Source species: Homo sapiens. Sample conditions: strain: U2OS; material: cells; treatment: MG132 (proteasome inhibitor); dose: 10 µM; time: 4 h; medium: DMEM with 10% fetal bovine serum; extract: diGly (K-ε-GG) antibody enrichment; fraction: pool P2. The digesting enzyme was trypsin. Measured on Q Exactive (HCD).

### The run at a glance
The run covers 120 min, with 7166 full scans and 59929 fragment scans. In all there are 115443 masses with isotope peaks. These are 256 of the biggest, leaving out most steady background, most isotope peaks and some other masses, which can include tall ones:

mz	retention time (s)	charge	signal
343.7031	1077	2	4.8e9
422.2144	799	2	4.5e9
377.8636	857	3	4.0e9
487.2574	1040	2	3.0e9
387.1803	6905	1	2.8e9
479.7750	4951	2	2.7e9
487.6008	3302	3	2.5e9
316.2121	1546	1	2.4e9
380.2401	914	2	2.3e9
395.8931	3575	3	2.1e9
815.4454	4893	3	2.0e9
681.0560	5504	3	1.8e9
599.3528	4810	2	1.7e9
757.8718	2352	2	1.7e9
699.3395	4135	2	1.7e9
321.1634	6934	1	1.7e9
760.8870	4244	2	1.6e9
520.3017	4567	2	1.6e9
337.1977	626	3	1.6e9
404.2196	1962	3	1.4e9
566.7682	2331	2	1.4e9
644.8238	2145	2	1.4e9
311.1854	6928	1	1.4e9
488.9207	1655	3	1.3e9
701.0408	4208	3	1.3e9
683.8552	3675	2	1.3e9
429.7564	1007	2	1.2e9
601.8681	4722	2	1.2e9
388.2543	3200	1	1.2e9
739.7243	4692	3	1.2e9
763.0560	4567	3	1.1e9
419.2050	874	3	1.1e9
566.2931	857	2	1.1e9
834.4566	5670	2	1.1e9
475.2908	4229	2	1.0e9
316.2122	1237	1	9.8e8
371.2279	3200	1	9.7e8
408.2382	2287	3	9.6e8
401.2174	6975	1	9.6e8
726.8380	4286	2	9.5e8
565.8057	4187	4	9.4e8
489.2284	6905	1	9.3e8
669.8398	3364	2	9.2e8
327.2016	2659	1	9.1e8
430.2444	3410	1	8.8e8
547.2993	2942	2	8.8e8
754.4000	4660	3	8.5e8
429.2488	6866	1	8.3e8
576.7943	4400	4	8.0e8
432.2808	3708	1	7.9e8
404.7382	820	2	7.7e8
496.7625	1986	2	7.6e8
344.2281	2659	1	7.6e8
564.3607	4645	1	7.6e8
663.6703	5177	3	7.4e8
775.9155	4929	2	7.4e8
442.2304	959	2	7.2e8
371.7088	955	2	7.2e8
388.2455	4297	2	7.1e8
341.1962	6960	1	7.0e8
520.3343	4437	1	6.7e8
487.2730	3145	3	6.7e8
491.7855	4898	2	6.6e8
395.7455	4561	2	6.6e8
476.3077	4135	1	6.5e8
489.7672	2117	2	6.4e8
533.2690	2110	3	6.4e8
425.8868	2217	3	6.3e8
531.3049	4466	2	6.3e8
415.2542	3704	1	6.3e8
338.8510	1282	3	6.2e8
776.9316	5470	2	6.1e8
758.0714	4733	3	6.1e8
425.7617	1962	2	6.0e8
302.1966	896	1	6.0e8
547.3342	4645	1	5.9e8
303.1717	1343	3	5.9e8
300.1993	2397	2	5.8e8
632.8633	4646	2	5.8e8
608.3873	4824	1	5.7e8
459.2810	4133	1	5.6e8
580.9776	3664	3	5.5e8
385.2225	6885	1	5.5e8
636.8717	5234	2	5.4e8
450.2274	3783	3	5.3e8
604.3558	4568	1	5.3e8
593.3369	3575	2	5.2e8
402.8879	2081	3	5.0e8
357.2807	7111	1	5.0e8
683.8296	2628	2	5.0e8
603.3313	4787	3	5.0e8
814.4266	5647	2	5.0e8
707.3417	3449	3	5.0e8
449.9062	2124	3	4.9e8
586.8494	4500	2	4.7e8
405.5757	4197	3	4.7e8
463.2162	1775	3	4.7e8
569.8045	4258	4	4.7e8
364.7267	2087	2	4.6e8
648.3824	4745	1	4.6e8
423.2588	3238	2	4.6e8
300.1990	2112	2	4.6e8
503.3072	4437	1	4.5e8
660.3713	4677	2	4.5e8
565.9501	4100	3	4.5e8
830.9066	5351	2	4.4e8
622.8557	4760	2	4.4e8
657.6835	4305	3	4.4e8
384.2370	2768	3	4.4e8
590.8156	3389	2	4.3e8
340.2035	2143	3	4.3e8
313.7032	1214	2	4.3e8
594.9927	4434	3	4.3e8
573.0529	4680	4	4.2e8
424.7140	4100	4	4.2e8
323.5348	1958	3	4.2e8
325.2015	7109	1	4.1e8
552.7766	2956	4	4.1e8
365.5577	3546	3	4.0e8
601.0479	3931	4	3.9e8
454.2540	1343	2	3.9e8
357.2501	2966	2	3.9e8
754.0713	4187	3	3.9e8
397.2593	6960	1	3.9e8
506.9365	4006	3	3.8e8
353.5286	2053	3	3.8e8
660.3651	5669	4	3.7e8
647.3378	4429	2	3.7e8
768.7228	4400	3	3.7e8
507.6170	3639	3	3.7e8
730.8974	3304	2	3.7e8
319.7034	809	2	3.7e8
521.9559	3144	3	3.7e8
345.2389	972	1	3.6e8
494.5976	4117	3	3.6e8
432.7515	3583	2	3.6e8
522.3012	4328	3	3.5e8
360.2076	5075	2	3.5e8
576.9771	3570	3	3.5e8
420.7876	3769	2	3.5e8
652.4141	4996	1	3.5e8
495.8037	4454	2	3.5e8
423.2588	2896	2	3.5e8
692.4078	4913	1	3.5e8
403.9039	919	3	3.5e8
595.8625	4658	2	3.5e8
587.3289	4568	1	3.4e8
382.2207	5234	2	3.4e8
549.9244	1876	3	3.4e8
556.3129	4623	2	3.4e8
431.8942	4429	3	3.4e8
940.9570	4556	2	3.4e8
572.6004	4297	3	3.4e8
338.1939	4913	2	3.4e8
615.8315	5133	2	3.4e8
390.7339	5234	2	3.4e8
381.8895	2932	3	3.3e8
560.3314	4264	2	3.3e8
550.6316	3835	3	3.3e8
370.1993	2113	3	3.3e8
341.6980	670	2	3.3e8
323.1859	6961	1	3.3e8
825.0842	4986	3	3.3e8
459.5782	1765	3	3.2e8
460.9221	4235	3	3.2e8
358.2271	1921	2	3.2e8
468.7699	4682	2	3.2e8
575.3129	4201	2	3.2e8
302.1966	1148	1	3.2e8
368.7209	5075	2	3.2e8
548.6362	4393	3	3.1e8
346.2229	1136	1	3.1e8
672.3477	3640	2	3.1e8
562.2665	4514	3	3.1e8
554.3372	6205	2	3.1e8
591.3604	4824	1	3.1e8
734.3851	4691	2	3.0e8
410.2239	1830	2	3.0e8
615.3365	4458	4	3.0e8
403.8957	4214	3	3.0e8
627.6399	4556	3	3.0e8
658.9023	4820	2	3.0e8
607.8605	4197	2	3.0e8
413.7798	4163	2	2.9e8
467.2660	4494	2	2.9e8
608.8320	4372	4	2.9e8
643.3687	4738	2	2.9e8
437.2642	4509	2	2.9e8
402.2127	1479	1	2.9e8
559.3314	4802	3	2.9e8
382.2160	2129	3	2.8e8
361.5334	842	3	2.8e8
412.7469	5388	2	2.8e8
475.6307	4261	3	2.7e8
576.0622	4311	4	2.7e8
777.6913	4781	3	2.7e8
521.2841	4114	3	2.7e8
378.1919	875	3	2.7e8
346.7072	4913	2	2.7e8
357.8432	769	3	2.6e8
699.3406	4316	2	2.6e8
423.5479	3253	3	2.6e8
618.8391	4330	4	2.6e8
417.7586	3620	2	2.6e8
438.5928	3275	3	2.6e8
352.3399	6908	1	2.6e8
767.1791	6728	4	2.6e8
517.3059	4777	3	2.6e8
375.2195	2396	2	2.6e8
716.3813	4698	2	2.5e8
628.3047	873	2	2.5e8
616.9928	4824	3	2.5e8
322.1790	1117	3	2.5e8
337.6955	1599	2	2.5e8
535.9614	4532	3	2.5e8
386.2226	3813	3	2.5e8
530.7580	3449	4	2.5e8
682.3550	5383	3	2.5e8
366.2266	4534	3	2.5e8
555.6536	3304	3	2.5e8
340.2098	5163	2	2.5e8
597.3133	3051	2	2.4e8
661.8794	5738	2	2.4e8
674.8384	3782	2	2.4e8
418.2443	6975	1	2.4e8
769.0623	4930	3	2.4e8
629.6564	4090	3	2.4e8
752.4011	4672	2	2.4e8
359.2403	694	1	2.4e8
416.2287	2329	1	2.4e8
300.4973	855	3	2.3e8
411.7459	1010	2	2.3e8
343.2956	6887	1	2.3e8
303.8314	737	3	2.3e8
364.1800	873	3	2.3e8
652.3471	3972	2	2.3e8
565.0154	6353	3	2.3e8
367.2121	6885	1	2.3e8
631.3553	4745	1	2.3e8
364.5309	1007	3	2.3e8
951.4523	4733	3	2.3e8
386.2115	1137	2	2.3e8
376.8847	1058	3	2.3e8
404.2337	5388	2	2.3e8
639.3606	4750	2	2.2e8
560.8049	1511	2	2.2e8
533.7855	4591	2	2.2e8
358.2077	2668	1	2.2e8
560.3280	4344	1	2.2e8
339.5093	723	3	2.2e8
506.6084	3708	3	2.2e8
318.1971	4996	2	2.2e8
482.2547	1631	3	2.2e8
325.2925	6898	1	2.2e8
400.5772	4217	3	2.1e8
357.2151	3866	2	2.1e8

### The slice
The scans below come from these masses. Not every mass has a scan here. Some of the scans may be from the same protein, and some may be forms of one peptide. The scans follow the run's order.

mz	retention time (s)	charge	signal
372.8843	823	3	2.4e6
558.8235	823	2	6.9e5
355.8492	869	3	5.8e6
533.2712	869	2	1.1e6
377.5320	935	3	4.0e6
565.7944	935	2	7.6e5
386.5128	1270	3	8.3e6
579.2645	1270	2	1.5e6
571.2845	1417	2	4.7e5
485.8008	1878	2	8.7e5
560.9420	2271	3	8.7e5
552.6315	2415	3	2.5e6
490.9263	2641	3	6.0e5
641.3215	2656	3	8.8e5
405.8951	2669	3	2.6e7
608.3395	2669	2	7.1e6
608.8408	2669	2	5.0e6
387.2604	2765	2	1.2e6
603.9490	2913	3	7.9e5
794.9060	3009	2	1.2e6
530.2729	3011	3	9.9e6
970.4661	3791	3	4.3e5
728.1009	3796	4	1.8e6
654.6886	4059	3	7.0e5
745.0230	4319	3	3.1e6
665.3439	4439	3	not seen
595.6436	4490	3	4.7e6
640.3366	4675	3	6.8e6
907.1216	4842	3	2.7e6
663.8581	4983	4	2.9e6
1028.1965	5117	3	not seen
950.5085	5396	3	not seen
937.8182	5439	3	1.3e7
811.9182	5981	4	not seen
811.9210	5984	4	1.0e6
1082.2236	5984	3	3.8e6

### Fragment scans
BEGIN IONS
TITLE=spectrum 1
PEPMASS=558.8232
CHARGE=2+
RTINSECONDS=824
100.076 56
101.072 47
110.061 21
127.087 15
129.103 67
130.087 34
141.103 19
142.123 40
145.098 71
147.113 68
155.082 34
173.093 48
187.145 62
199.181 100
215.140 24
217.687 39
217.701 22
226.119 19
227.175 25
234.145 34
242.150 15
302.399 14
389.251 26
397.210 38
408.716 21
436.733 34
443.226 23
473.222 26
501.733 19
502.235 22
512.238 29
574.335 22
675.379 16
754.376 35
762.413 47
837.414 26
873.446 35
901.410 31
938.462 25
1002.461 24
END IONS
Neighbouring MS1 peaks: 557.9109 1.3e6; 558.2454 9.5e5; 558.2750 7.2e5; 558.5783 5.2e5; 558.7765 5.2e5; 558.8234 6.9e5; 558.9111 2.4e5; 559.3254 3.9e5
Sequences that fit:
1) LLQSTGQK(gg)K [99%]
Source protein: Cytochrome P450 7B1 (CYP7B1, O75881)
Explained peaks: y1 +K = 147.113 | y2 +K(gg) = 389.251 | y4 +GQ = 574.335 | y5 +T = 675.379 | y6 +S = 762.413 | b2 +LL = 227.175 | y1-H2O = 129.103 | y1-NH3 = 130.087 | y7-NH3 = 873.446 | y7-H2O 2+ = 436.733 | a2 = 199.181 | immonium Q = 101.072

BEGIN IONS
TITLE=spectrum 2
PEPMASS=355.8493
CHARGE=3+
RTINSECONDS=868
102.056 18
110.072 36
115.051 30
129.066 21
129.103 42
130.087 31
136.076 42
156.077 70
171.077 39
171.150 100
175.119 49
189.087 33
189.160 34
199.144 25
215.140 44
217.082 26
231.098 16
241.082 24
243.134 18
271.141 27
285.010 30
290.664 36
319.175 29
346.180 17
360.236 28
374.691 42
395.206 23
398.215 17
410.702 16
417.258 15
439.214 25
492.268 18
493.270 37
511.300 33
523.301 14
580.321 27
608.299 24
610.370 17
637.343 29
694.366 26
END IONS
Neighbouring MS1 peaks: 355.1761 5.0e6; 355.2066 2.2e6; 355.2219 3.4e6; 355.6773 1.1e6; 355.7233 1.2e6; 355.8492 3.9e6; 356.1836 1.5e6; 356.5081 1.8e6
Sequences that fit:
1) IEEGGYK(gg)R [99%]
Source protein: NAD-capped RNA hydrolase NUDT12 (NUDT12, Q9BQG2)
Explained peaks: y1 +R = 175.119 | y2 +K(gg) = 417.258 | y3 +Y = 580.321 | y3 2+ = 290.664 | y4 +G = 637.343 | y4 2+ = 319.175 | y5 +G = 694.366 | b2 +IE = 243.134 | a2 = 215.140 | immonium E = 102.056 | immonium Y = 136.076

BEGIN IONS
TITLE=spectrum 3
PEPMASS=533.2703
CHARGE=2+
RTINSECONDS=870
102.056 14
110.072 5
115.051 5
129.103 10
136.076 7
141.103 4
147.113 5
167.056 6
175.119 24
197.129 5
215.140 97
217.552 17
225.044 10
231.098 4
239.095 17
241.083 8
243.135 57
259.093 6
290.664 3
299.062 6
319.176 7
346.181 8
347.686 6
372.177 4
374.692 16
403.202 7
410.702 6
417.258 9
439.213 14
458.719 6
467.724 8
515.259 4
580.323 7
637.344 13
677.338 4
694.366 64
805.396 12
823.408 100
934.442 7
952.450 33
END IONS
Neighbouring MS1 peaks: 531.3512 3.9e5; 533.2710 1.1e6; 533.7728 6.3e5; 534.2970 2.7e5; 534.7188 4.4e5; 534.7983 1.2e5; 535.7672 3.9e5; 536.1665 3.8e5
The same neutral mass as scan 2, at another charge and at about the same time. The peaks in common include that scan's b2, y1, y2, y3, y4, y4 2+ and y5.
Sequences that fit:
1) IEEGGYK(gg)R [99%]
Source protein: NAD-capped RNA hydrolase NUDT12 (NUDT12, Q9BQG2)
Explained peaks: y1 +R = 175.119 | y2 +K(gg) = 417.258 | y3 +Y = 580.323 | y4 +G = 637.344 | y4 2+ = 319.176 | y5 +G = 694.366 | y5 2+ = 347.686 | y6 +E = 823.408 | y7 +E = 952.450 | b2 +IE = 243.135 | b3 +E = 372.177 | y5-NH3 = 677.338 | y6-H2O = 805.396 | y6-H2O 2+ = 403.202 | y7-H2O = 934.442 | y7-H2O 2+ = 467.724 | a2 = 215.140 | int. GG = 115.051 | int. EE-CO = 231.098 | int. EE-H2O = 241.083 | int. EE = 259.093 | immonium E = 102.056 | immonium Y = 136.076

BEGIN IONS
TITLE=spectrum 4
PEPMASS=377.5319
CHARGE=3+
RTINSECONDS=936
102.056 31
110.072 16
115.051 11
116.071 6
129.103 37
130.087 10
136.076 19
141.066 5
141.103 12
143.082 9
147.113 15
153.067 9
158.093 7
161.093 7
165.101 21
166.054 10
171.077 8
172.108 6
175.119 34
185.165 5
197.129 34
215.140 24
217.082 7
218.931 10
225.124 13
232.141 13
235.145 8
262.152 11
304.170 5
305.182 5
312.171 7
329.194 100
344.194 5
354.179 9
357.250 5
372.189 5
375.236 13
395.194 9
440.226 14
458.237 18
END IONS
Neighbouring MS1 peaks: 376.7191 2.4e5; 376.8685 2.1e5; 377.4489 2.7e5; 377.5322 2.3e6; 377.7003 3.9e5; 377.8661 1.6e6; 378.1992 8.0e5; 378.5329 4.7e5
Sequences that fit:
1) ELSTK(gg)EPGR [99%]
Source protein: Isoform 9 of Ataxin-2-like protein (ATXN2L, Q8WWM7-9) (or a close relative)
Explained peaks: y1 +R = 175.119 | y2 +G = 232.141 | y3 +P = 329.194 | y3 2+ = 165.101 | y4 +E = 458.237 | y1-NH3 = 158.093 | y3-NH3 = 312.171 | y4-H2O = 440.226 | b2-H2O = 225.124 | a1 = 102.056 | a2 = 215.140 | int. TK(gg) = 344.194 | int. K(gg)E-H2O = 354.179 | int. K(gg)E = 372.189

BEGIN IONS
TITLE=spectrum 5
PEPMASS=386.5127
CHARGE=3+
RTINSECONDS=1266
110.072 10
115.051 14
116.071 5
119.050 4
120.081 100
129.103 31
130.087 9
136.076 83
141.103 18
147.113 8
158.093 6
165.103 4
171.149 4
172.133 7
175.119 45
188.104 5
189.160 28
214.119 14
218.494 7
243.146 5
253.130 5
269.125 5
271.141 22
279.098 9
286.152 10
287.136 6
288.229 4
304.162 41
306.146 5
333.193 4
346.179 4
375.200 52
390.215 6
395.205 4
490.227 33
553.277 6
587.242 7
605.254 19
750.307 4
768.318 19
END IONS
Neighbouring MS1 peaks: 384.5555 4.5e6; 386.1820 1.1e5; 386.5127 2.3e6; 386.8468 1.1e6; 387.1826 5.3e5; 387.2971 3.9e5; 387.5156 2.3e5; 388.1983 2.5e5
Sequences that fit:
1) FK(gg)YDDAER [99%]
Source protein: Elongation factor 1-delta (EEF1D, P29692)
Explained peaks: y1 +R = 175.119 | y2 +E = 304.162 | y3 +A = 375.200 | y3 2+ = 188.104 | y4 +D = 490.227 | y5 +D = 605.254 | y6 +Y = 768.318 | b2 +FK(gg) = 390.215 | b3 +Y = 553.277 | y1-NH3 = 158.093 | y2-H2O = 286.152 | y2-NH3 = 287.136 | y5-H2O = 587.242 | y6-H2O = 750.307 | int. YD = 279.098 | immonium F = 120.081 | immonium Y = 136.076

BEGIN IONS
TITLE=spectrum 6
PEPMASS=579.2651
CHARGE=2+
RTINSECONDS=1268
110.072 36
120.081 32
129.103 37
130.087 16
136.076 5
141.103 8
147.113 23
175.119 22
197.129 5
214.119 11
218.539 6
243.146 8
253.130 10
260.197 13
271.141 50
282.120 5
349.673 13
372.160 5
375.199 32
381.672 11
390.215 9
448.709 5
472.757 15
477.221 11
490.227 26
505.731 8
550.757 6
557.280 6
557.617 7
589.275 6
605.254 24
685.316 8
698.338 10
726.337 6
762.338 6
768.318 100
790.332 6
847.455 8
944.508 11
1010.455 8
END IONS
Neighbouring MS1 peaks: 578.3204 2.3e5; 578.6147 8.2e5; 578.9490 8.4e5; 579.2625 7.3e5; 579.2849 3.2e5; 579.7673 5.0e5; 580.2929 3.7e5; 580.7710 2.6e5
Same neutral mass as scan 5, at another charge and at about the same time. Recurring here: that scan's b2, y1, y3, y4, y5 and y6.
Sequences that fit:
1) FK(gg)YDDAER [99%]
Source protein: Elongation factor 1-delta (EEF1D, P29692)
Explained peaks: y1 +R = 175.119 | y3 +AE = 375.199 | y4 +D = 490.227 | y5 +D = 605.254 | y6 +Y = 768.318 | y7 +K(gg) = 1010.455 | y7 2+ = 505.731 | b2 +FK(gg) = 390.215 | immonium F = 120.081 | immonium Y = 136.076

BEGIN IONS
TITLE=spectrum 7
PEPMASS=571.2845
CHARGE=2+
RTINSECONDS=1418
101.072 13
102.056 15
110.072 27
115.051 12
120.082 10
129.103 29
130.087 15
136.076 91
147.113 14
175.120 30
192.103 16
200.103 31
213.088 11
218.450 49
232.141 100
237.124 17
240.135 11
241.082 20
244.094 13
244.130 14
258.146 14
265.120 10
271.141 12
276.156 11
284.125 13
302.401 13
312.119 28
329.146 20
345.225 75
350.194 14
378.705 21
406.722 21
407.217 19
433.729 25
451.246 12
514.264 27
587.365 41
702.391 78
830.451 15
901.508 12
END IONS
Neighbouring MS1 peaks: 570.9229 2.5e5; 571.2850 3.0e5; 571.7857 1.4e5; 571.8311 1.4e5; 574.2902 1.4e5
Sequences that fit:
1) (pyro)-QEAQDK(gg)LGR [99%]
Source protein: Intersectin-1 (ITSN1, Q15811)
Explained peaks: y1 +R = 175.120 | y2 +G = 232.141 | y3 +L = 345.225 | y4 +K(gg) = 587.365 | y5 +D = 702.391 | y6 +Q = 830.451 | y7 2+ +A = 451.246 | b2 +(pyro)-QE = 241.082 | b3 +A = 312.119 | y6-H2O 2+ = 406.722 | y6-NH3 2+ = 407.217 | a2 = 213.088 | a3 = 284.125 | int. AQ = 200.103 | int. QD = 244.094 | int. EAQ = 329.146 | immonium Q = 101.072 | immonium E = 102.056

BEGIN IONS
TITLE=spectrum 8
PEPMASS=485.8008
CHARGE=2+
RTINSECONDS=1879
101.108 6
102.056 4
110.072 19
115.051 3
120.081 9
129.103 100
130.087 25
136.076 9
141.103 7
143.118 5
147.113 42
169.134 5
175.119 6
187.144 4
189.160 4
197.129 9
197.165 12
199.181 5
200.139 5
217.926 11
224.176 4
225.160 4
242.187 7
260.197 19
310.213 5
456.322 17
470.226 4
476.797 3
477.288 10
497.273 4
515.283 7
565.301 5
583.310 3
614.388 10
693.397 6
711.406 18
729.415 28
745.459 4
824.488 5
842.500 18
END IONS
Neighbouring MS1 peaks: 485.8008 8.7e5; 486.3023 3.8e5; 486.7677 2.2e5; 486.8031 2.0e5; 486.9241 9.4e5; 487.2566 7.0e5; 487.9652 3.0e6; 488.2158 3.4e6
Sequences that fit:
1) KLDGTPVIK [99%]
Source protein: Dynein axonemal light chain 1 (DNAL1, Q4LDG9)
Explained peaks: y1 +K = 147.113 | y2 +I = 260.197 | y4 +PV = 456.322 | y6 +GT = 614.388 | y7 +D = 729.415 | y8 +L = 842.500 | b2 +KL = 242.187 | b5 +DGT = 515.283 | b7 +PV = 711.406 | b8 +I = 824.488 | y1-H2O = 129.103 | y1-NH3 = 130.087 | b2-H2O = 224.176 | b2-NH3 = 225.160 | b5-H2O = 497.273 | b7-H2O = 693.397 | a1 = 101.108 | p-H2O 2+ = 476.797 | p-NH3 2+ = 477.288 | int. PV-CO = 169.134 | int. PV = 197.129 | int. PVI = 310.213

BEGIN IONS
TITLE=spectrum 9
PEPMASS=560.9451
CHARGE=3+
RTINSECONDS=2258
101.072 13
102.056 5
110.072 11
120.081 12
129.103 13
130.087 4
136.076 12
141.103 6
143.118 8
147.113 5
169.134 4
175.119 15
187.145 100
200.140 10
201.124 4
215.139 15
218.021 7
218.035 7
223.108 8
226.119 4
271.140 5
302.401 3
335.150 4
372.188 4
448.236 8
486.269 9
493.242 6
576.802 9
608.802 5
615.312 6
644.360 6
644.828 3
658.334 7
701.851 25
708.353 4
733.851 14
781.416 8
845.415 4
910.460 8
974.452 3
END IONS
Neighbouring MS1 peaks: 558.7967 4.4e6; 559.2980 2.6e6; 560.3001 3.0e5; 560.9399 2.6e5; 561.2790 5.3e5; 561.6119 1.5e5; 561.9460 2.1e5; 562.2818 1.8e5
Sequences that fit:
1) TLSYK(gg)EHM(ox)ILC(cam)R [99%]
Source protein: Glutathione S-transferase C-terminal domain-containing protein (GSTCD, Q8NEC7)
Explained peaks: y1 +R = 175.119 | y2 +C(cam) = 335.150 | y3 +L = 448.236 | y5 +M(ox)I = 708.353 | y6 +H = 845.415 | y7 +E = 974.452 | y8 2+ +K(gg) = 608.802 | y10 2+ +SY = 733.851 | b2 +TL = 215.139 | y5-CH4SO = 644.360 | y6-CH4SO = 781.416 | y7-CH4SO = 910.460 | y8-CH4SO 2+ = 576.802 | y10-CH4SO 2+ = 701.851 | a2 = 187.145 | int. LS = 201.124 | int. K(gg)E = 372.188 | int. SYK(gg) = 493.242 | immonium E = 102.056 | immonium H = 110.072 | immonium Y = 136.076

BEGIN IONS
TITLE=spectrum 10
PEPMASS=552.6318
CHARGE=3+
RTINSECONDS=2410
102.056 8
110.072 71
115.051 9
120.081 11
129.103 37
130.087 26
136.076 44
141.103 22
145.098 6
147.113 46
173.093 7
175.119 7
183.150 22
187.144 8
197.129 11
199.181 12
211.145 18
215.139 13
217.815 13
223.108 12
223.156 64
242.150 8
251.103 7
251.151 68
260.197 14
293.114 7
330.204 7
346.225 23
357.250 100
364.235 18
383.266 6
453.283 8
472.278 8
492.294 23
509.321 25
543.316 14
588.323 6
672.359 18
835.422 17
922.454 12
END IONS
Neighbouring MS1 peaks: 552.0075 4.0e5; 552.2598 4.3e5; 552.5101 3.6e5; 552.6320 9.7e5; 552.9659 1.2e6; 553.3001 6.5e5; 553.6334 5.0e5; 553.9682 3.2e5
Sequences that fit:
1) HIIQK(gg)SYEADPLK [99%]
Source protein: Glutathione S-transferase C-terminal domain-containing protein (GSTCD, Q8NEC7)
Explained peaks: y1 +K = 147.113 | y2 +L = 260.197 | y3 +P = 357.250 | y4 +D = 472.278 | y5 +A = 543.316 | y6 +E = 672.359 | y7 +Y = 835.422 | y8 +S = 922.454 | b2 +HI = 251.151 | b3 +I = 364.235 | b4 +Q = 492.294 | y1-H2O = 129.103 | y1-NH3 = 130.087 | b3-H2O = 346.225 | a2 = 223.156 | int. PL-CO = 183.150 | int. PL = 211.145 | int. SY-CO = 223.108 | int. IQ = 242.150 | int. SY = 251.103 | int. YE = 293.114 | immonium E = 102.056 | immonium H = 110.072 | immonium Y = 136.076

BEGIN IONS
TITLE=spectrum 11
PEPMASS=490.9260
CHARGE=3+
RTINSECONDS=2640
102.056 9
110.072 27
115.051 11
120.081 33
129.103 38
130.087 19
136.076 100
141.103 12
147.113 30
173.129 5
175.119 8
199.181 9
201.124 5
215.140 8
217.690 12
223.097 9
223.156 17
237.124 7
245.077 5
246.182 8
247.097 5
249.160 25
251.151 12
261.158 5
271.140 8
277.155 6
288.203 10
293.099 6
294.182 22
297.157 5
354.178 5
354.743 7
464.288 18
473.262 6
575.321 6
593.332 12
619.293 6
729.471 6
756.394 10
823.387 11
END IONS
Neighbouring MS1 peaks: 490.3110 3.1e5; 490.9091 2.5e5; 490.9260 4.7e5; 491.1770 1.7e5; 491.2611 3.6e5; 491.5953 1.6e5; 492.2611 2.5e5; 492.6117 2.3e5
Sequences that fit:
1) VK(gg)NGTTYEGIFK [90%]
Source protein: Isoform 9 of Ataxin-2-like protein (ATXN2L, Q8WWM7-9) (or a close relative)
Explained peaks: y1 +K = 147.113 | y2 +F = 294.182 | y4 +GI = 464.288 | y5 +E = 593.332 | y6 +Y = 756.394 | y1-H2O = 129.103 | y1-NH3 = 130.087 | y2-NH3 = 277.155 | y5-H2O = 575.321 | immonium E = 102.056 | immonium F = 120.081 | immonium Y = 136.076

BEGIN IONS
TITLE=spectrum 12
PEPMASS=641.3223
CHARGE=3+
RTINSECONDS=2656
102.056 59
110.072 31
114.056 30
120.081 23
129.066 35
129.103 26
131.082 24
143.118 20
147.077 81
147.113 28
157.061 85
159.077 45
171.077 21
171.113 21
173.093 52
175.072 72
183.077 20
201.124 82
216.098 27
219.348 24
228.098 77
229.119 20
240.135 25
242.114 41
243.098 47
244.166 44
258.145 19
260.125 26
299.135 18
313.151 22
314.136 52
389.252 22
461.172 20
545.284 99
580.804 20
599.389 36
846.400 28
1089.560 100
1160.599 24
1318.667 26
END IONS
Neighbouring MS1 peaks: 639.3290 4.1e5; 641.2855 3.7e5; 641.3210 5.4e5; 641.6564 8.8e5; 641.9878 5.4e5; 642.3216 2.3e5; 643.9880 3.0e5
Sequences that fit:
1) SSASTAVSAAPTEK(gg)EFPK [90%]
Source protein: Glucocorticoid receptor (NR3C1, P04150)
Explained peaks: y1 +K = 147.113 | y2 +P = 244.166 | y8 = 1089.560 | y8 2+ = 545.284 | y9 +A = 1160.599 | y9 2+ = 580.804 | y11 +SA = 1318.667 | b2 +SS = 175.072 | y1-H2O = 129.103 | b2-H2O = 157.061 | b3-H2O = 228.098 | a2 = 147.077 | int. SA-CO = 131.082 | int. AV-CO = 143.118 | int. SA = 159.077 | int. AV = 171.113 | int. TA = 173.093 | int. AAP = 240.135 | int. AST-H2O = 242.114 | int. AVS = 258.145 | int. AST = 260.125 | int. PTEK(gg)EF = 846.400 | immonium E = 102.056 | immonium F = 120.081

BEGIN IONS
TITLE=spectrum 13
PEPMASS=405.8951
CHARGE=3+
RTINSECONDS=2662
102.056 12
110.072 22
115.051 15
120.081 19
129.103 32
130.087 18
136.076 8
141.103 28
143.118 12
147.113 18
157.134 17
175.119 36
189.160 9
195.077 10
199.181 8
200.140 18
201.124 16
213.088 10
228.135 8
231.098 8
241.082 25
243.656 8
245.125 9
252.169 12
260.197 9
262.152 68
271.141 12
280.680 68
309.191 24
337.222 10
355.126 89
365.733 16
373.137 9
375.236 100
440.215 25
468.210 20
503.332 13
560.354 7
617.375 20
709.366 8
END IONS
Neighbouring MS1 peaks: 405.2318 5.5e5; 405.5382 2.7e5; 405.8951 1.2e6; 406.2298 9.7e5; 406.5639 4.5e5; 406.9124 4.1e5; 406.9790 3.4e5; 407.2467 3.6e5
Sequences that fit:
1) EENLLK(gg)ISR [99%]
Source protein: Ubiquitin-like domain-containing CTD phosphatase 1 (UBLCP1, Q8WVY7)
Explained peaks: y1 +R = 175.119 | y2 +S = 262.152 | y3 +I = 375.236 | y4 +K(gg) = 617.375 | y4 2+ = 309.191 | y5 2+ +L = 365.733 | b3 +EEN = 373.137 | y2-NH3 = 245.125 | b2-H2O = 241.082 | b3-H2O = 355.126 | b4-H2O = 468.210 | a1 = 102.056 | a2 = 231.098 | int. NL-CO = 200.140 | int. IS = 201.124 | int. NL = 228.135

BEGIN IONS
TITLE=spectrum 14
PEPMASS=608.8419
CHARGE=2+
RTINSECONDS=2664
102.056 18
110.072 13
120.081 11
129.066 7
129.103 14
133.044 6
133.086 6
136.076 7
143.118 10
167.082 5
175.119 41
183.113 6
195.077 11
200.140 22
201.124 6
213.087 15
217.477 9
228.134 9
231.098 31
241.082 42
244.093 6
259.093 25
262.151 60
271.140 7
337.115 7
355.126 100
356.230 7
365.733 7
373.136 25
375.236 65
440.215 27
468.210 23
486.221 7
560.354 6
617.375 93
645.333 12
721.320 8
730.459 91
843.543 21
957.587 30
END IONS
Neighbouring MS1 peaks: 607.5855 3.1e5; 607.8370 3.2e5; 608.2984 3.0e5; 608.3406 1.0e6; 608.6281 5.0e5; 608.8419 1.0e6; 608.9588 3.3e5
Sequences that fit:
1) EENLLK(gg)ISR selected as M+1 [99%]
Source protein: Ubiquitin-like domain-containing CTD phosphatase 1 (UBLCP1, Q8WVY7)
Explained peaks: y1 +R = 175.119 | y2 +S = 262.151 | y3 +I = 375.236 | y4 +K(gg) = 617.375 | y5 +L = 730.459 | y5 2+ = 365.733 | y6 +L = 843.543 | y7 +N = 957.587 | b2 +EE = 259.093 | b3 +N = 373.136 | b4 +L = 486.221 | b2-H2O = 241.082 | b3-H2O = 355.126 | b4-H2O = 468.210 | a1 = 102.056 | a2 = 231.098 | int. IS-H2O = 183.113 | int. NL-CO = 200.140 | int. IS = 201.124 | int. NL = 228.134 | int. EN = 244.093 | int. LK(gg) = 356.230

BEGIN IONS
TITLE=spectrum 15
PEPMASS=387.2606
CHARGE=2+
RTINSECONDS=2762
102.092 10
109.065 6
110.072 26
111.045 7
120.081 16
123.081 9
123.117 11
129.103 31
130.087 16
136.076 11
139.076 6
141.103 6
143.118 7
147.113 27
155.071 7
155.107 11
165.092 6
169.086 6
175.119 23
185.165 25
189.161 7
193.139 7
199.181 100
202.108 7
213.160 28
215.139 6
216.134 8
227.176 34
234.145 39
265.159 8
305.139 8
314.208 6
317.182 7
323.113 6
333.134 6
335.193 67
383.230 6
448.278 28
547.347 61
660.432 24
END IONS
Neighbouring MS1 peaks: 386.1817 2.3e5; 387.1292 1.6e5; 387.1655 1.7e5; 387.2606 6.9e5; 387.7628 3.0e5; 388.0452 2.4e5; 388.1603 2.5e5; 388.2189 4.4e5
Sequences that fit:
1) ILVITSK [98%]
Source protein: DnaJ homolog subfamily A member 4 (DNAJA4, Q8WW22)
Explained peaks: y1 +K = 147.113 | y2 +S = 234.145 | y3 +T = 335.193 | y4 +I = 448.278 | y5 +V = 547.347 | y6 +L = 660.432 | b2 +IL = 227.176 | y1-H2O = 129.103 | y1-NH3 = 130.087 | y2-H2O = 216.134 | y3-H2O = 317.182 | a2 = 199.181 | int. LV-CO = 185.165 | int. LV = 213.160 | int. IT = 215.139 | int. VIT = 314.208

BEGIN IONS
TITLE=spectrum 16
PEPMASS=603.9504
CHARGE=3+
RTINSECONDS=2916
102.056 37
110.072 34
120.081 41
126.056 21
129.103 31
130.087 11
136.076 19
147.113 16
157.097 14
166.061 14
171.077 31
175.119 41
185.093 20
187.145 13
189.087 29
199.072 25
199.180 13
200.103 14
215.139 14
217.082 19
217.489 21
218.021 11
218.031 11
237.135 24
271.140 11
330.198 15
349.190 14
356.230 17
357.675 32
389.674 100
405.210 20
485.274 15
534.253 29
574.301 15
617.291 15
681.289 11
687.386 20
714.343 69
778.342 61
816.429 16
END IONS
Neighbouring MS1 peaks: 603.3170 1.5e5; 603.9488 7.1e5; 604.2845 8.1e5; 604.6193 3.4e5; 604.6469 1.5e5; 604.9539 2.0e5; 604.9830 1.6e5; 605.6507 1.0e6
Sequences that fit:
1) ESPSFK(gg)LEPM(ox)ETER [90%]
Source protein: Zinc finger protein 263 (ZNF263, O14978)
Explained peaks: y1 +R = 175.119 | y3 +TE = 405.210 | y4 +E = 534.253 | y5 +M(ox) = 681.289 | y6 +P = 778.342 | y6 2+ = 389.674 | b2 +ES = 217.082 | y5-CH4SO = 617.291 | y6-CH4SO = 714.343 | y6-CH4SO 2+ = 357.675 | b2-H2O = 199.072 | a1 = 102.056 | a2 = 189.087 | int. SP-CO = 157.097 | int. SP = 185.093 | int. K(gg)L = 356.230 | int. K(gg)LE = 485.274 | int. PSFK(gg) = 574.301 | int. PSFK(gg)L = 687.386 | int. PSFK(gg)LE = 816.429 | immonium F = 120.081

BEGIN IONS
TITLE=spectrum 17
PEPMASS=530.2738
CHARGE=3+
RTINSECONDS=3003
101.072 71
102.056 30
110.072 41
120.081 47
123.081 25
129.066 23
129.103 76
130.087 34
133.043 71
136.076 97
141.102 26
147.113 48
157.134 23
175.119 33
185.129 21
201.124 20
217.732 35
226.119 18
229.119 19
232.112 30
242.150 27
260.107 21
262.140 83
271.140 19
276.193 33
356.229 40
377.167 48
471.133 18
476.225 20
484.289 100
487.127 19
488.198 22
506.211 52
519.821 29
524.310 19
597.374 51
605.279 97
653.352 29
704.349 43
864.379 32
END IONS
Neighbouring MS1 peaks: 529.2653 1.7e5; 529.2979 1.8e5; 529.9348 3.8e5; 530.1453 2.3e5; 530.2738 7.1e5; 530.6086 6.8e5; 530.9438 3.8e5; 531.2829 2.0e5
Sequences that fit:
1) K(gg)LQIQC(cam)VVEDDK [99%]
Source protein: Elongation factor 1-delta (EEF1D, P29692) (or a close relative)
Explained peaks: y1 +K = 147.113 | y2 +D = 262.140 | y3 +D = 377.167 | y4 +E = 506.211 | y5 +V = 605.279 | y6 +V = 704.349 | y7 +C(cam) = 864.379 | b2 +K(gg)L = 356.229 | b3 +Q = 484.289 | b4 +I = 597.374 | y1-H2O = 129.103 | y1-NH3 = 130.087 | y4-H2O = 488.198 | int. VE-CO = 201.124 | int. VE = 229.119 | int. C(cam)V-CO = 232.112 | int. LQ = 242.150 | int. C(cam)V = 260.107 | immonium Q = 101.072 | immonium E = 102.056 | immonium C(cam) = 133.043

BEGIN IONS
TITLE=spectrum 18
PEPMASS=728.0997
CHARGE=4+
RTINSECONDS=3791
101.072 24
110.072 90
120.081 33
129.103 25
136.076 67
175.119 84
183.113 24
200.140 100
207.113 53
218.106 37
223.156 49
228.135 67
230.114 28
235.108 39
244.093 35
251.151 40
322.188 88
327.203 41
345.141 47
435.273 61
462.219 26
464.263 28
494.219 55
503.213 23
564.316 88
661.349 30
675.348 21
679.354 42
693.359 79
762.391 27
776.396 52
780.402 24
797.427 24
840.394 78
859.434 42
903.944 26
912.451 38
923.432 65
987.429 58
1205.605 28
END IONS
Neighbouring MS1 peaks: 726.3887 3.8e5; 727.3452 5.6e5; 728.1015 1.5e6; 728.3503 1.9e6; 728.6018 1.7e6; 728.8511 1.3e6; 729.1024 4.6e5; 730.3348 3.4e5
Sequences that fit:
1) NLVHSGATK(gg)GEISATQDVM(ox)M(ox)EEIFR [99%]
Source protein: Bleomycin hydrolase (BLMH, Q13867)
Explained peaks: y1 +R = 175.119 | y2 +F = 322.188 | y3 +I = 435.273 | y4 +E = 564.316 | y5 +E = 693.359 | y6 +M(ox) = 840.394 | y7 +M(ox) = 987.429 | y7 2+ = 494.219 | b2 +NL = 228.135 | b3 +V = 327.203 | b4 +H = 464.263 | b7 +SGA = 679.354 | b8 +T = 780.402 | b12 2+ = 661.349 | b17 2+ = 912.451 | y5-H2O = 675.348 | y6-CH4SO = 776.396 | y7-CH4SO = 923.432 | y7-CH4SO 2+ = 462.219 | b8-H2O = 762.391 | b17-NH3 2+ = 903.944 | a2 = 200.140 | int. TQ = 230.114 | int. QD = 244.093 | int. TQD = 345.141 | immonium Q = 101.072 | immonium H = 110.072 | immonium F = 120.081

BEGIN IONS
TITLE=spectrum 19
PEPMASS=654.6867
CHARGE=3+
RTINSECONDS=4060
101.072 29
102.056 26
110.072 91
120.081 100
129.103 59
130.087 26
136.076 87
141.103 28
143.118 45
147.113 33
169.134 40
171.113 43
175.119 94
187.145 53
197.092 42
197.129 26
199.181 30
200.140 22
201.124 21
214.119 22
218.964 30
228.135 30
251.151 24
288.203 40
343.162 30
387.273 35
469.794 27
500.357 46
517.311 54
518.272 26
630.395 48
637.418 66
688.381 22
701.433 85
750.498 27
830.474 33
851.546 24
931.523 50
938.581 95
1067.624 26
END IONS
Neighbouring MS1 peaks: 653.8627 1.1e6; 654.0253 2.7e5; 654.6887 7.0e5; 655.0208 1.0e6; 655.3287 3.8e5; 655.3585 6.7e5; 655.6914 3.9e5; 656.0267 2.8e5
Sequences that fit:
1) VAK(gg)QFPVM(ox)TEAITQIR [99%]
Source protein: Acyl-CoA dehydrogenase family member 10 (ACAD10, Q6JQN1)
Explained peaks: y1 +R = 175.119 | y2 +I = 288.203 | y4 +TQ = 517.311 | y5 +I = 630.395 | y6 +A = 701.433 | y7 +E = 830.474 | y8 +T = 931.523 | b2 +VA = 171.113 | b5 +K(gg)QF = 688.381 | a2 = 143.118 | int. K(gg)QF = 518.272 | immonium Q = 101.072 | immonium E = 102.056 | immonium F = 120.081

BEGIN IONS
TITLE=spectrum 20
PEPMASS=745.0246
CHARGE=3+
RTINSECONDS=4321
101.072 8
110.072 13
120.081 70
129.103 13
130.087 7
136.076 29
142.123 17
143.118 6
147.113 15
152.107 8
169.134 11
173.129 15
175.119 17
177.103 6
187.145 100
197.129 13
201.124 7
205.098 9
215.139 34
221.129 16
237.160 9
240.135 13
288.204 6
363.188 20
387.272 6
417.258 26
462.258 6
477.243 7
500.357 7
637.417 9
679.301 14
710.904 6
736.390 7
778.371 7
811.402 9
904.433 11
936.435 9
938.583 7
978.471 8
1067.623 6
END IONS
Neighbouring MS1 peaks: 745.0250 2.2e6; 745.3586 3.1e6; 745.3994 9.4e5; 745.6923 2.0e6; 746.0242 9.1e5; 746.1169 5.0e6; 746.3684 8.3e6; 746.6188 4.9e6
Sequences that fit:
1) LTFGESLM(ox)THAM(ox)TFTAVSEK [90%]
Source protein: Bleomycin hydrolase (BLMH, Q13867)
Explained peaks: y1 +K = 147.113 | y3 +SE = 363.188 | y4 +V = 462.258 | y17 2+ = 936.435 | b2 +LT = 215.139 | y1-H2O = 129.103 | y1-NH3 = 130.087 | y17-CH4SO 2+ = 904.433 | b2-H2O = 197.129 | b9-H2O = 978.471 | a2 = 187.145 | int. SL-CO = 173.129 | int. FG-CO = 177.103 | int. SL = 201.124 | int. FG = 205.098 | immonium H = 110.072 | immonium F = 120.081

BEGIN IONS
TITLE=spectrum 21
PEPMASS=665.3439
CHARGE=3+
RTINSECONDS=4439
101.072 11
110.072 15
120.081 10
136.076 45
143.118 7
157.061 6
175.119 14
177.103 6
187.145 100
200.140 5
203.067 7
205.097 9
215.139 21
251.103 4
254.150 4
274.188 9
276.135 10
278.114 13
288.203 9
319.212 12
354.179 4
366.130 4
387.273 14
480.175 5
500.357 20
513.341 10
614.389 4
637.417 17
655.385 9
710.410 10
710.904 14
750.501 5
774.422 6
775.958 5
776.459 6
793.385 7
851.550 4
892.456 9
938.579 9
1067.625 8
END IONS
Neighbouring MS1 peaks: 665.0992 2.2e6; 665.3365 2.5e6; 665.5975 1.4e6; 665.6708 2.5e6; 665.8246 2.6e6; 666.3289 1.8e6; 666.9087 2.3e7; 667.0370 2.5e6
Sequences that fit:
1) SKSTAAAGLC(cam)SWC(cam)INIVR [75%]
Explained peaks: y1 +R = 175.119 | y2 +V = 274.188 | y3 +I = 387.273

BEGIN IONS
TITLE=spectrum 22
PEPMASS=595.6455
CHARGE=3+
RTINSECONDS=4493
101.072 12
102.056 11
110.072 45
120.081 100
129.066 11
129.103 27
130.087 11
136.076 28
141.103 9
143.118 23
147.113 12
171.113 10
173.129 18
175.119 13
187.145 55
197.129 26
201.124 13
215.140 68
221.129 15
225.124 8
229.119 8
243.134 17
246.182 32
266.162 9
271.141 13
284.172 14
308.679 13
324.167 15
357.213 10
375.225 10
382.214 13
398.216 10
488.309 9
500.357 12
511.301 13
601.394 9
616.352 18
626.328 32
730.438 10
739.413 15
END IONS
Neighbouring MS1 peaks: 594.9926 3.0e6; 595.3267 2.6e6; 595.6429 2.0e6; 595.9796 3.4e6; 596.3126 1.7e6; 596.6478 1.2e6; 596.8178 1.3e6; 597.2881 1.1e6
Sequences that fit:
1) EIAK(gg)LDDFLDLNHK [99%]
Source protein: Ubiquitin-like domain-containing CTD phosphatase 1 (UBLCP1, Q8WVY7)
Explained peaks: y1 +K = 147.113 | y2 +H = 284.172 | y3 +N = 398.216 | y4 +L = 511.301 | y5 +D = 626.328 | y6 +L = 739.413 | b2 +EI = 243.134 | y1-H2O = 129.103 | y1-NH3 = 130.087 | y2-H2O = 266.162 | b2-H2O = 225.124 | a1 = 102.056 | a2 = 215.140 | int. LD-CO = 201.124 | int. LD = 229.119 | immonium H = 110.072 | immonium F = 120.081

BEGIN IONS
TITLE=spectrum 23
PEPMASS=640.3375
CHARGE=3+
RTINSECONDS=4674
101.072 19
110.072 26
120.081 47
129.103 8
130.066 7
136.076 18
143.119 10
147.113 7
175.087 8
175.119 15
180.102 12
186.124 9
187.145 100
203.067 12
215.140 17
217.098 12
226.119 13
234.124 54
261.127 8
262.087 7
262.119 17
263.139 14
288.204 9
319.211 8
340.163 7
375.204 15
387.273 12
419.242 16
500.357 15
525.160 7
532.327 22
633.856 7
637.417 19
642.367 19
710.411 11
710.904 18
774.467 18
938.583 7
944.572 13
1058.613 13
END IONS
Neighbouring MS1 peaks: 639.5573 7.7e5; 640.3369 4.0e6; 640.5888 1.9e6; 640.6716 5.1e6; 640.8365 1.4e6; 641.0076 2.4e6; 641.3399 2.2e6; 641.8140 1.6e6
Sequences that fit:
1) NFLM(ox)NPQNGLK(gg)IRPF [99%]
Source protein: Ubiquitin-like domain-containing CTD phosphatase 1 (UBLCP1, Q8WVY7)
Explained peaks: y2 +PF = 263.139 | y3 +R = 419.242 | y4 +I = 532.327 | y5 +K(gg) = 774.467 | y7 +GL = 944.572 | y8 +N = 1058.613 | y10 2+ +PQ = 642.367 | b2 +NF = 262.119 | b3 +L = 375.204 | y10-NH3 2+ = 633.856 | a2 = 234.124 | int. NPQ = 340.163 | immonium Q = 101.072 | immonium F = 120.081

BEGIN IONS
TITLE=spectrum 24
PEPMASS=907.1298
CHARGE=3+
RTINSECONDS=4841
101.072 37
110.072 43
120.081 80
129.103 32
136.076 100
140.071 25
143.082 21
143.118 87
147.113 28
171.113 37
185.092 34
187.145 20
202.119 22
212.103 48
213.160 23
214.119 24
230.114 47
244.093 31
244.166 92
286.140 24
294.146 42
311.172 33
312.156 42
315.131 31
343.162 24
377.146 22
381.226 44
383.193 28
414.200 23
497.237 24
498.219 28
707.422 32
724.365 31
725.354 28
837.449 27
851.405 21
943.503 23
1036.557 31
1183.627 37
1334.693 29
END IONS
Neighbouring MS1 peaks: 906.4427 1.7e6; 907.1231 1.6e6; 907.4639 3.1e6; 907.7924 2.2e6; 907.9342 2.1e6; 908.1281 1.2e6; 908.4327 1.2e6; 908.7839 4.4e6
Sequences that fit: no peptide assigned

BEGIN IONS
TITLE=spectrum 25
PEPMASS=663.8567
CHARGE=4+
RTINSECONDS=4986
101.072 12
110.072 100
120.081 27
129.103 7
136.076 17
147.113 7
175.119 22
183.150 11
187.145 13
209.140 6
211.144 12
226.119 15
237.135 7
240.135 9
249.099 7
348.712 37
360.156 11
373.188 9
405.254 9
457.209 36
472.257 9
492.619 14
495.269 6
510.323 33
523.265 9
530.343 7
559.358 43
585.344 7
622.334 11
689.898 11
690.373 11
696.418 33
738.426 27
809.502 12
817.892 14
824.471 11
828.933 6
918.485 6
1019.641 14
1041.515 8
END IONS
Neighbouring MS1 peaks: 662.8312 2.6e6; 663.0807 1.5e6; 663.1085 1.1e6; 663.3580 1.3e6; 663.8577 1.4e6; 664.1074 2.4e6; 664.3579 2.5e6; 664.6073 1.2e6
Sequences that fit:
1) PQFVLAQNVGTTHDLLDIC(cam)LK(gg)R [90%]
Source protein: Bleomycin hydrolase (BLMH, Q13867)
Explained peaks: y1 +R = 175.119 | y3 +LK(gg) = 530.343 | y4 +C(cam) = 690.373 | y6 +DI = 918.485 | b2 +PQ = 226.119 | b3 +F = 373.188 | b4 +V = 472.257 | b5 +L = 585.344 | immonium Q = 101.072 | immonium H = 110.072 | immonium F = 120.081

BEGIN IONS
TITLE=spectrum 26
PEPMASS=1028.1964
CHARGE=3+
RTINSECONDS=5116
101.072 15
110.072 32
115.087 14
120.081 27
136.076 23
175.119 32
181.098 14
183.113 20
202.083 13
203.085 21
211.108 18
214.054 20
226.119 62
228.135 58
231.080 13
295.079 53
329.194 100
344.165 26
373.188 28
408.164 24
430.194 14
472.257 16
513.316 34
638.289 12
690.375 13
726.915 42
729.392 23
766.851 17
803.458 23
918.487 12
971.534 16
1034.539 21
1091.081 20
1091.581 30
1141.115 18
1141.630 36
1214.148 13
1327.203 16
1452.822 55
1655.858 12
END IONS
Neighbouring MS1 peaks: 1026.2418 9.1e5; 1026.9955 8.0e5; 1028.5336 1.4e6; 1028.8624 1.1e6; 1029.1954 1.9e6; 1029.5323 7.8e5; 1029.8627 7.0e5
Relative to scan 25, the neutral mass is about 430.17 Da heavier. Recurring here: that scan's y1, y4 and y6.
Sequences that fit:
1) LNSDPQ(deam)FVLAQNVGTTHDLLDIC(cam)LK(gg)R [65%]
2) LNSDPQFVLAQNVGTTHDLLDIC(cam)LK(gg)R selected as M+1 [20%]
Deamidation and a 13C precursor both add about 1 Da.
Source protein: Bleomycin hydrolase (BLMH, Q13867)
Explained peaks, taking the likeliest candidate: y1 +R = 175.119 | y4 +C(cam)LK(gg) = 690.375 | y5 +I = 803.458 | y6 +D = 918.487 | y13 = 1655.858 | y17 2+ = 1034.539 | y18 2+ +L = 1091.081 | y20 2+ +FV = 1214.148 | y22 2+ +PQ(deam) = 1327.203 | b2 +LN = 228.135 | b4 +SD = 430.194 | y3-NH3 = 513.316 | b2-NH3 = 211.108 | immonium Q = 101.072 | immonium H = 110.072 | immonium F = 120.081 | y18 2+ M+1 = 1091.581

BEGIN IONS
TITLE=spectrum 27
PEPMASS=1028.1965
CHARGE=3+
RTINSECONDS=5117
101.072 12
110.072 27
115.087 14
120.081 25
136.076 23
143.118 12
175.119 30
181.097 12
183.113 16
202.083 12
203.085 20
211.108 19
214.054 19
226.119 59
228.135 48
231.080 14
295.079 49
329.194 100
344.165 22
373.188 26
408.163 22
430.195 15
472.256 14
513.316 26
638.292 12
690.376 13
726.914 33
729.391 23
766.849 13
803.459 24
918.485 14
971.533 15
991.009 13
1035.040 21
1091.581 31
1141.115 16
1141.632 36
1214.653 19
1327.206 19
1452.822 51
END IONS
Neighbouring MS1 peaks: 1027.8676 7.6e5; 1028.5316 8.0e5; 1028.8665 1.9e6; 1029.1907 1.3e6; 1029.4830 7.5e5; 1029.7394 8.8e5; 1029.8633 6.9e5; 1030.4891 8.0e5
Relative to scan 25, this peptide measures about 430.17 Da heavier. The peaks in common include that scan's y1, y4 and y6.
Sequences that fit:
1) LNSDPQFVLAQN(deam)VGTTHDLLDIC(cam)LK(gg)R [75%]
2) LNSDPQFVLAQ(deam)NVGTTHDLLDIC(cam)LK(gg)R [10%]
Source protein: Bleomycin hydrolase (BLMH, Q13867)
Explained peaks, taking the likeliest candidate: y1 +R = 175.119 | y4 +C(cam)LK(gg) = 690.376 | y5 +I = 803.459 | y6 +D = 918.485 | y17 2+ = 1035.040 | y18 2+ +L = 1091.581 | y19 2+ +V = 1141.115 | y20 2+ +F = 1214.653 | y22 2+ +PQ = 1327.206 | b2 +LN = 228.135 | b4 +SD = 430.195 | y3-NH3 = 513.316 | y16-NH3 2+ = 991.009 | b2-NH3 = 211.108 | b6-NH3 = 638.292 | int. PQF = 373.188 | int. PQFV = 472.256 | immonium Q = 101.072 | immonium H = 110.072 | immonium F = 120.081

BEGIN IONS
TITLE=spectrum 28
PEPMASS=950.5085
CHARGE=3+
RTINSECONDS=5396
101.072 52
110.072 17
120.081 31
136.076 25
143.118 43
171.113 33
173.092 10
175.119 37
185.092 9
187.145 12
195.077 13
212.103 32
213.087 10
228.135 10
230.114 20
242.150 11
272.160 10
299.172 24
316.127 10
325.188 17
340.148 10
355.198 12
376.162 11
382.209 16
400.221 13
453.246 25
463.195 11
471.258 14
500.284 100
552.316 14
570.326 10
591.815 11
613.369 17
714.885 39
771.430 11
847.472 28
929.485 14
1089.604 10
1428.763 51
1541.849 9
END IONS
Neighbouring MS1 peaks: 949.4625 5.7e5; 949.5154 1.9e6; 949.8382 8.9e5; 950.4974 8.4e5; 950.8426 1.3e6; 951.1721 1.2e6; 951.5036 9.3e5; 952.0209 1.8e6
Sequences that fit:
1) GLQTAVLSNNFYLPNQK(gg)SFLPLDR [99%]
Source protein: Acyl-CoA dehydrogenase family member 10 (ACAD10, Q6JQN1)
Explained peaks: y1 +R = 175.119 | y4 +PLD = 500.284 | y5 +L = 613.369 | y7 +SF = 847.472 | y8 +K(gg) = 1089.604 | y11 +PNQ = 1428.763 | y11 2+ = 714.885 | y12 +L = 1541.849 | y12 2+ = 771.430 | b2 +GL = 171.113 | b3 +Q = 299.172 | b4 +T = 400.221 | b5 +A = 471.258 | b6 +V = 570.326 | b4-H2O = 382.209 | b5-H2O = 453.246 | b6-H2O = 552.316 | a2 = 143.118 | int. TA = 173.092 | int. PN = 212.103 | int. QT = 230.114 | int. LQ = 242.150 | int. TAV = 272.160 | int. SNN = 316.127 | int. LPN = 325.188 | int. NNF = 376.162 | int. SNNF = 463.195 | immonium Q = 101.072 | immonium F = 120.081 | immonium Y = 136.076

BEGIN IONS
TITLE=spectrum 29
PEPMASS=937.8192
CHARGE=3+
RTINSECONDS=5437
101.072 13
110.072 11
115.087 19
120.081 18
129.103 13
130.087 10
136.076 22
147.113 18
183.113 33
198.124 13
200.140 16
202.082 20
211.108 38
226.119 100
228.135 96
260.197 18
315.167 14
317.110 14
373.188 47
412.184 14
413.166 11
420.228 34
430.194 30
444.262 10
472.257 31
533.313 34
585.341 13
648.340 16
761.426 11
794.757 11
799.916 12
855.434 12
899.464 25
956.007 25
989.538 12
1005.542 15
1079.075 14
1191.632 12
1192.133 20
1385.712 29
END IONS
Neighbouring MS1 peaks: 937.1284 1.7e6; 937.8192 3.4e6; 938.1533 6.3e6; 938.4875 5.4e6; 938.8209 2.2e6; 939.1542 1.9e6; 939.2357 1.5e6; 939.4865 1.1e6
Sequences that fit:
1) LNSDPQFVLAQNVGTTHDLLDIC(cam)LK [99%]
Source protein: Bleomycin hydrolase (BLMH, Q13867)
Explained peaks: y1 +K = 147.113 | y2 +L = 260.197 | y3 +C(cam) = 420.228 | y4 +I = 533.313 | y5 +D = 648.340 | y6 +L = 761.426 | y8 +DL = 989.538 | y12 = 1385.712 | y14 2+ +NV = 799.916 | y16 2+ +AQ = 899.464 | y17 2+ +L = 956.007 | y18 2+ +V = 1005.542 | y19 2+ +F = 1079.075 | y21 2+ +PQ = 1191.632 | b2 +LN = 228.135 | b3 +S = 315.167 | b4 +D = 430.194 | y1-H2O = 129.103 | y1-NH3 = 130.087 | y15-NH3 2+ = 855.434 | b2-NH3 = 211.108 | b4-H2O = 412.184 | b4-NH3 = 413.166 | a2 = 200.140 | int. PQ-CO = 198.124 | int. NS = 202.082 | int. PQ = 226.119 | int. NSD = 317.110 | int. PQF = 373.188 | int. PQFV = 472.257 | int. PQFVL = 585.341 | immonium Q = 101.072 | immonium H = 110.072 | immonium F = 120.081 | y21 2+ M+1 = 1192.133

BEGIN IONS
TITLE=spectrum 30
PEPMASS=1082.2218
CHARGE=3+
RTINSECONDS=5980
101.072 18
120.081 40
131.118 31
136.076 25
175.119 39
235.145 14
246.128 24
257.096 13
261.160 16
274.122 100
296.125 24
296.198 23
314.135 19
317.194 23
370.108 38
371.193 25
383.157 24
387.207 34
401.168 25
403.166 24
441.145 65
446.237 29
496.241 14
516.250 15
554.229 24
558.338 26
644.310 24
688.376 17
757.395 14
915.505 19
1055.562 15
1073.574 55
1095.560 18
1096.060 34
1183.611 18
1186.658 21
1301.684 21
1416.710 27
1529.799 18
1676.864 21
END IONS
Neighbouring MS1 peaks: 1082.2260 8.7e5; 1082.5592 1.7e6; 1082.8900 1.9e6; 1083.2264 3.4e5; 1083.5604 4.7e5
Sequences that fit:
1) LC(cam)LEQLGLQPSESIFLDDLGTNLK(gg)EAAR [99%]
Source protein: Acyl-CoA dehydrogenase family member 10 (ACAD10, Q6JQN1)
Explained peaks: y1 +R = 175.119 | y3 +AA = 317.194 | y4 +E = 446.237 | y5 +K(gg) = 688.376 | y7 +NL = 915.505 | y9 +GT = 1073.574 | y10 +L = 1186.658 | y11 +D = 1301.684 | y12 +D = 1416.710 | y13 +L = 1529.799 | y14 +F = 1676.864 | y19 2+ = 1095.560 | b2 +LC(cam) = 274.122 | b3 +L = 387.207 | b4 +E = 516.250 | b5 +Q = 644.310 | b6 +L = 757.395 | b9 +GLQ = 1055.562 | a2 = 246.128 | int. IF = 261.160 | int. PSE-H2O = 296.125 | int. PSE = 314.135 | int. LEQ = 371.193 | int. PSES = 401.168 | int. C(cam)LE = 403.166 | immonium Q = 101.072 | immonium F = 120.081 | y19 2+ M+1 = 1096.060

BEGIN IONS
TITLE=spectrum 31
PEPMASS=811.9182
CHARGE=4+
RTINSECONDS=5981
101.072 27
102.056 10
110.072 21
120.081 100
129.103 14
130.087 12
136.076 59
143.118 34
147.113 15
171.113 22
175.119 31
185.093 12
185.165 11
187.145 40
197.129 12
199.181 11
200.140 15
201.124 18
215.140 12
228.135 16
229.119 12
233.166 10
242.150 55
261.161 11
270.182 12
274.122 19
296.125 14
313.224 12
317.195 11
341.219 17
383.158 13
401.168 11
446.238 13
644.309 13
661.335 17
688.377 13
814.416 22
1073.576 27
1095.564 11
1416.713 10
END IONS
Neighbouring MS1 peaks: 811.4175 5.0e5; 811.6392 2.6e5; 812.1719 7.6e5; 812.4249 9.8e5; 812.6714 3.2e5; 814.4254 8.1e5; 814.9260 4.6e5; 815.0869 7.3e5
The same neutral mass as scan 30, in a different charge state and at about the same time. Recurring here: that scan's b5, y1, y3, y4, y5, y9, y12 and y19 2+.
Sequences that fit:
1) LC(cam)LEQLGLQPSESIFLDDLGTNLK(gg)EAAR [90%]
Source protein: Acyl-CoA dehydrogenase family member 10 (ACAD10, Q6JQN1)
Explained peaks: y1 +R = 175.119 | y3 +AA = 317.195 | y4 +E = 446.238 | y5 +K(gg) = 688.377 | y9 = 1073.576 | y12 +DDL = 1416.713 | y19 2+ = 1095.564 | b2 +LC(cam) = 274.122 | b5 +LEQ = 644.309 | b7 +LG = 814.416 | int. PSES = 401.168 | immonium Q = 101.072 | immonium E = 102.056 | immonium F = 120.081

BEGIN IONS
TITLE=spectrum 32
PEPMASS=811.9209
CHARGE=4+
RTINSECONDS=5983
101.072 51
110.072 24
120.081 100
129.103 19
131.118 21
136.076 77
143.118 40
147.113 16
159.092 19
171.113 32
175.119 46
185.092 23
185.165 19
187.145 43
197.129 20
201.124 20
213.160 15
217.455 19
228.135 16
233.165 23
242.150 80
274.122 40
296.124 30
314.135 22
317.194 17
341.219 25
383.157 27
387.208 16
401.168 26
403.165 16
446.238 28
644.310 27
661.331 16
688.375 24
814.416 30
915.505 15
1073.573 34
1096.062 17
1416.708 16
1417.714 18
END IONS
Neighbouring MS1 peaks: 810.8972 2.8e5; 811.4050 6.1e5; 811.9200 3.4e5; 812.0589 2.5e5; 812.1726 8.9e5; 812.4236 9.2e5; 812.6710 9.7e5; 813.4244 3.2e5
The same precursor as scan 31 and at about the same time. The peaks in common include that scan's b5, b7, y1, y3, y4, y5, y9 and y12.
Sequences that fit:
1) LC(cam)LEQLGLQPSESIFLDDLGTNLK(gg)EAAR [90%]
Source protein: Acyl-CoA dehydrogenase family member 10 (ACAD10, Q6JQN1)
Explained peaks: y1 +R = 175.119 | y3 +AA = 317.194 | y4 +E = 446.238 | y5 +K(gg) = 688.375 | y7 +NL = 915.505 | y9 +GT = 1073.573 | y12 +DDL = 1416.708 | b2 +LC(cam) = 274.122 | b3 +L = 387.208 | b5 +EQ = 644.310 | b7 +LG = 814.416 | int. PSE-H2O = 296.124 | int. PSE = 314.135 | int. PSES = 401.168 | int. C(cam)LE = 403.165 | immonium Q = 101.072 | immonium F = 120.081 | y12 M+1 = 1417.714

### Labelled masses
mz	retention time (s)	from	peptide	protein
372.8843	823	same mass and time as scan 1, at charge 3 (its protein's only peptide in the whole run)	LLQSTGQK(gg)K	CYP7B1 (rests on one peptide)
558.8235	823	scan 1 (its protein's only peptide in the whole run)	LLQSTGQK(gg)K	CYP7B1 (rests on one peptide)
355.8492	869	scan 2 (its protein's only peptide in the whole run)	IEEGGYK(gg)R	NUDT12 (rests on one peptide)
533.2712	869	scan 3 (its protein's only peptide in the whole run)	IEEGGYK(gg)R	NUDT12 (rests on one peptide)
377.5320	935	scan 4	ELSTK(gg)EPGR	ATXN2L (or a close relative)
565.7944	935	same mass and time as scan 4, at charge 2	ELSTK(gg)EPGR	ATXN2L (or a close relative)
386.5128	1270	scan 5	FK(gg)YDDAER	EEF1D
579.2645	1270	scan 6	FK(gg)YDDAER	EEF1D
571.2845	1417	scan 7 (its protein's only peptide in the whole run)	(pyro)-QEAQDK(gg)LGR	ITSN1 (rests on one peptide)
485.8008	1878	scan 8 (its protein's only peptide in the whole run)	KLDGTPVIK	DNAL1 (rests on one peptide)
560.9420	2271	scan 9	TLSYK(gg)EHM(ox)ILC(cam)R	GSTCD
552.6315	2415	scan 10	HIIQK(gg)SYEADPLK	GSTCD
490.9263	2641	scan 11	VK(gg)NGTTYEGIFK	ATXN2L (or a close relative)
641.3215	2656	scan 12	SSASTAVSAAPTEK(gg)EFPK	NR3C1
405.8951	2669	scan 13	EENLLK(gg)ISR	UBLCP1
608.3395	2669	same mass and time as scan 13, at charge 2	EENLLK(gg)ISR	UBLCP1
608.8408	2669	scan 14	EENLLK(gg)ISR selected as M+1	UBLCP1
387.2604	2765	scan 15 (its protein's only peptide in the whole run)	ILVITSK	DNAJA4 (rests on one peptide)
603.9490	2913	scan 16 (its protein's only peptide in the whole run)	ESPSFK(gg)LEPM(ox)ETER	ZNF263 (rests on one peptide)
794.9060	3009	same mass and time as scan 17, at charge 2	K(gg)LQIQC(cam)VVEDDK	EEF1D (or a close relative)
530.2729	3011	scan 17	K(gg)LQIQC(cam)VVEDDK	EEF1D (or a close relative)
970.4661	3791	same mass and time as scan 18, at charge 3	NLVHSGATK(gg)GEISATQDVM(ox)M(ox)EEIFR	BLMH
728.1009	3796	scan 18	NLVHSGATK(gg)GEISATQDVM(ox)M(ox)EEIFR	BLMH
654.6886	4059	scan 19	VAK(gg)QFPVM(ox)TEAITQIR	ACAD10
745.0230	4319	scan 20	LTFGESLM(ox)THAM(ox)TFTAVSEK	BLMH
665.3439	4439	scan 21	SKSTAAAGLC(cam)SWC(cam)INIVR (uncertain)	-
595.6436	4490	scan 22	EIAK(gg)LDDFLDLNHK	UBLCP1
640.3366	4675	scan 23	NFLM(ox)NPQNGLK(gg)IRPF	UBLCP1
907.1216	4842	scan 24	unknown	-
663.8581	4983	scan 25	PQFVLAQNVGTTHDLLDIC(cam)LK(gg)R	BLMH
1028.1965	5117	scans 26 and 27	LNSDPQFVLAQN(deam)VGTTHDLLDIC(cam)LK(gg)R (uncertain)	BLMH
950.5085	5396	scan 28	GLQTAVLSNNFYLPNQK(gg)SFLPLDR	ACAD10
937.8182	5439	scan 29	LNSDPQFVLAQNVGTTHDLLDIC(cam)LK	BLMH
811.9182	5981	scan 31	LC(cam)LEQLGLQPSESIFLDDLGTNLK(gg)EAAR	ACAD10
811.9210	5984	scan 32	LC(cam)LEQLGLQPSESIFLDDLGTNLK(gg)EAAR	ACAD10
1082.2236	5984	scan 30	LC(cam)LEQLGLQPSESIFLDDLGTNLK(gg)EAAR	ACAD10

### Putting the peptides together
- Scans 4 and 11: 2 peptides of Isoform 9 of Ataxin-2-like protein (ATXN2L, Q8WWM7-9). These scans cover residues 139-150 and 508-516 of its 1062 residues. Each could also come from a close relative.
- Scans 5, 6 and 17: 2 peptides of Elongation factor 1-delta (EEF1D, P29692). These scans cover residues 16-23 and 242-253 of its 281 residues. 1 of the peptides could also come from a close relative.
- Scans 9 and 10: 2 peptides of Glutathione S-transferase C-terminal domain-containing protein (GSTCD, Q8NEC7). These scans cover residues 111-123 and 561-572 of its 633 residues.
- Scans 13, 14, 22 and 23: 3 peptides of Ubiquitin-like domain-containing CTD phosphatase 1 (UBLCP1, Q8WVY7). These scans cover residues 112-120, 257-271 and 293-306 of its 318 residues.
- Scans 18, 20, 25, 26, 27 and 29: 5 peptides of Bleomycin hydrolase (BLMH, Q13867). These scans cover residues 18-43, 194-218 and 363-382 of its 455 residues.
- Scans 19, 28, 30, 31 and 32: 3 peptides of Acyl-CoA dehydrogenase family member 10 (ACAD10, Q6JQN1). These scans cover residues 131-146, 149-172 and 196-223 of its 1059 residues.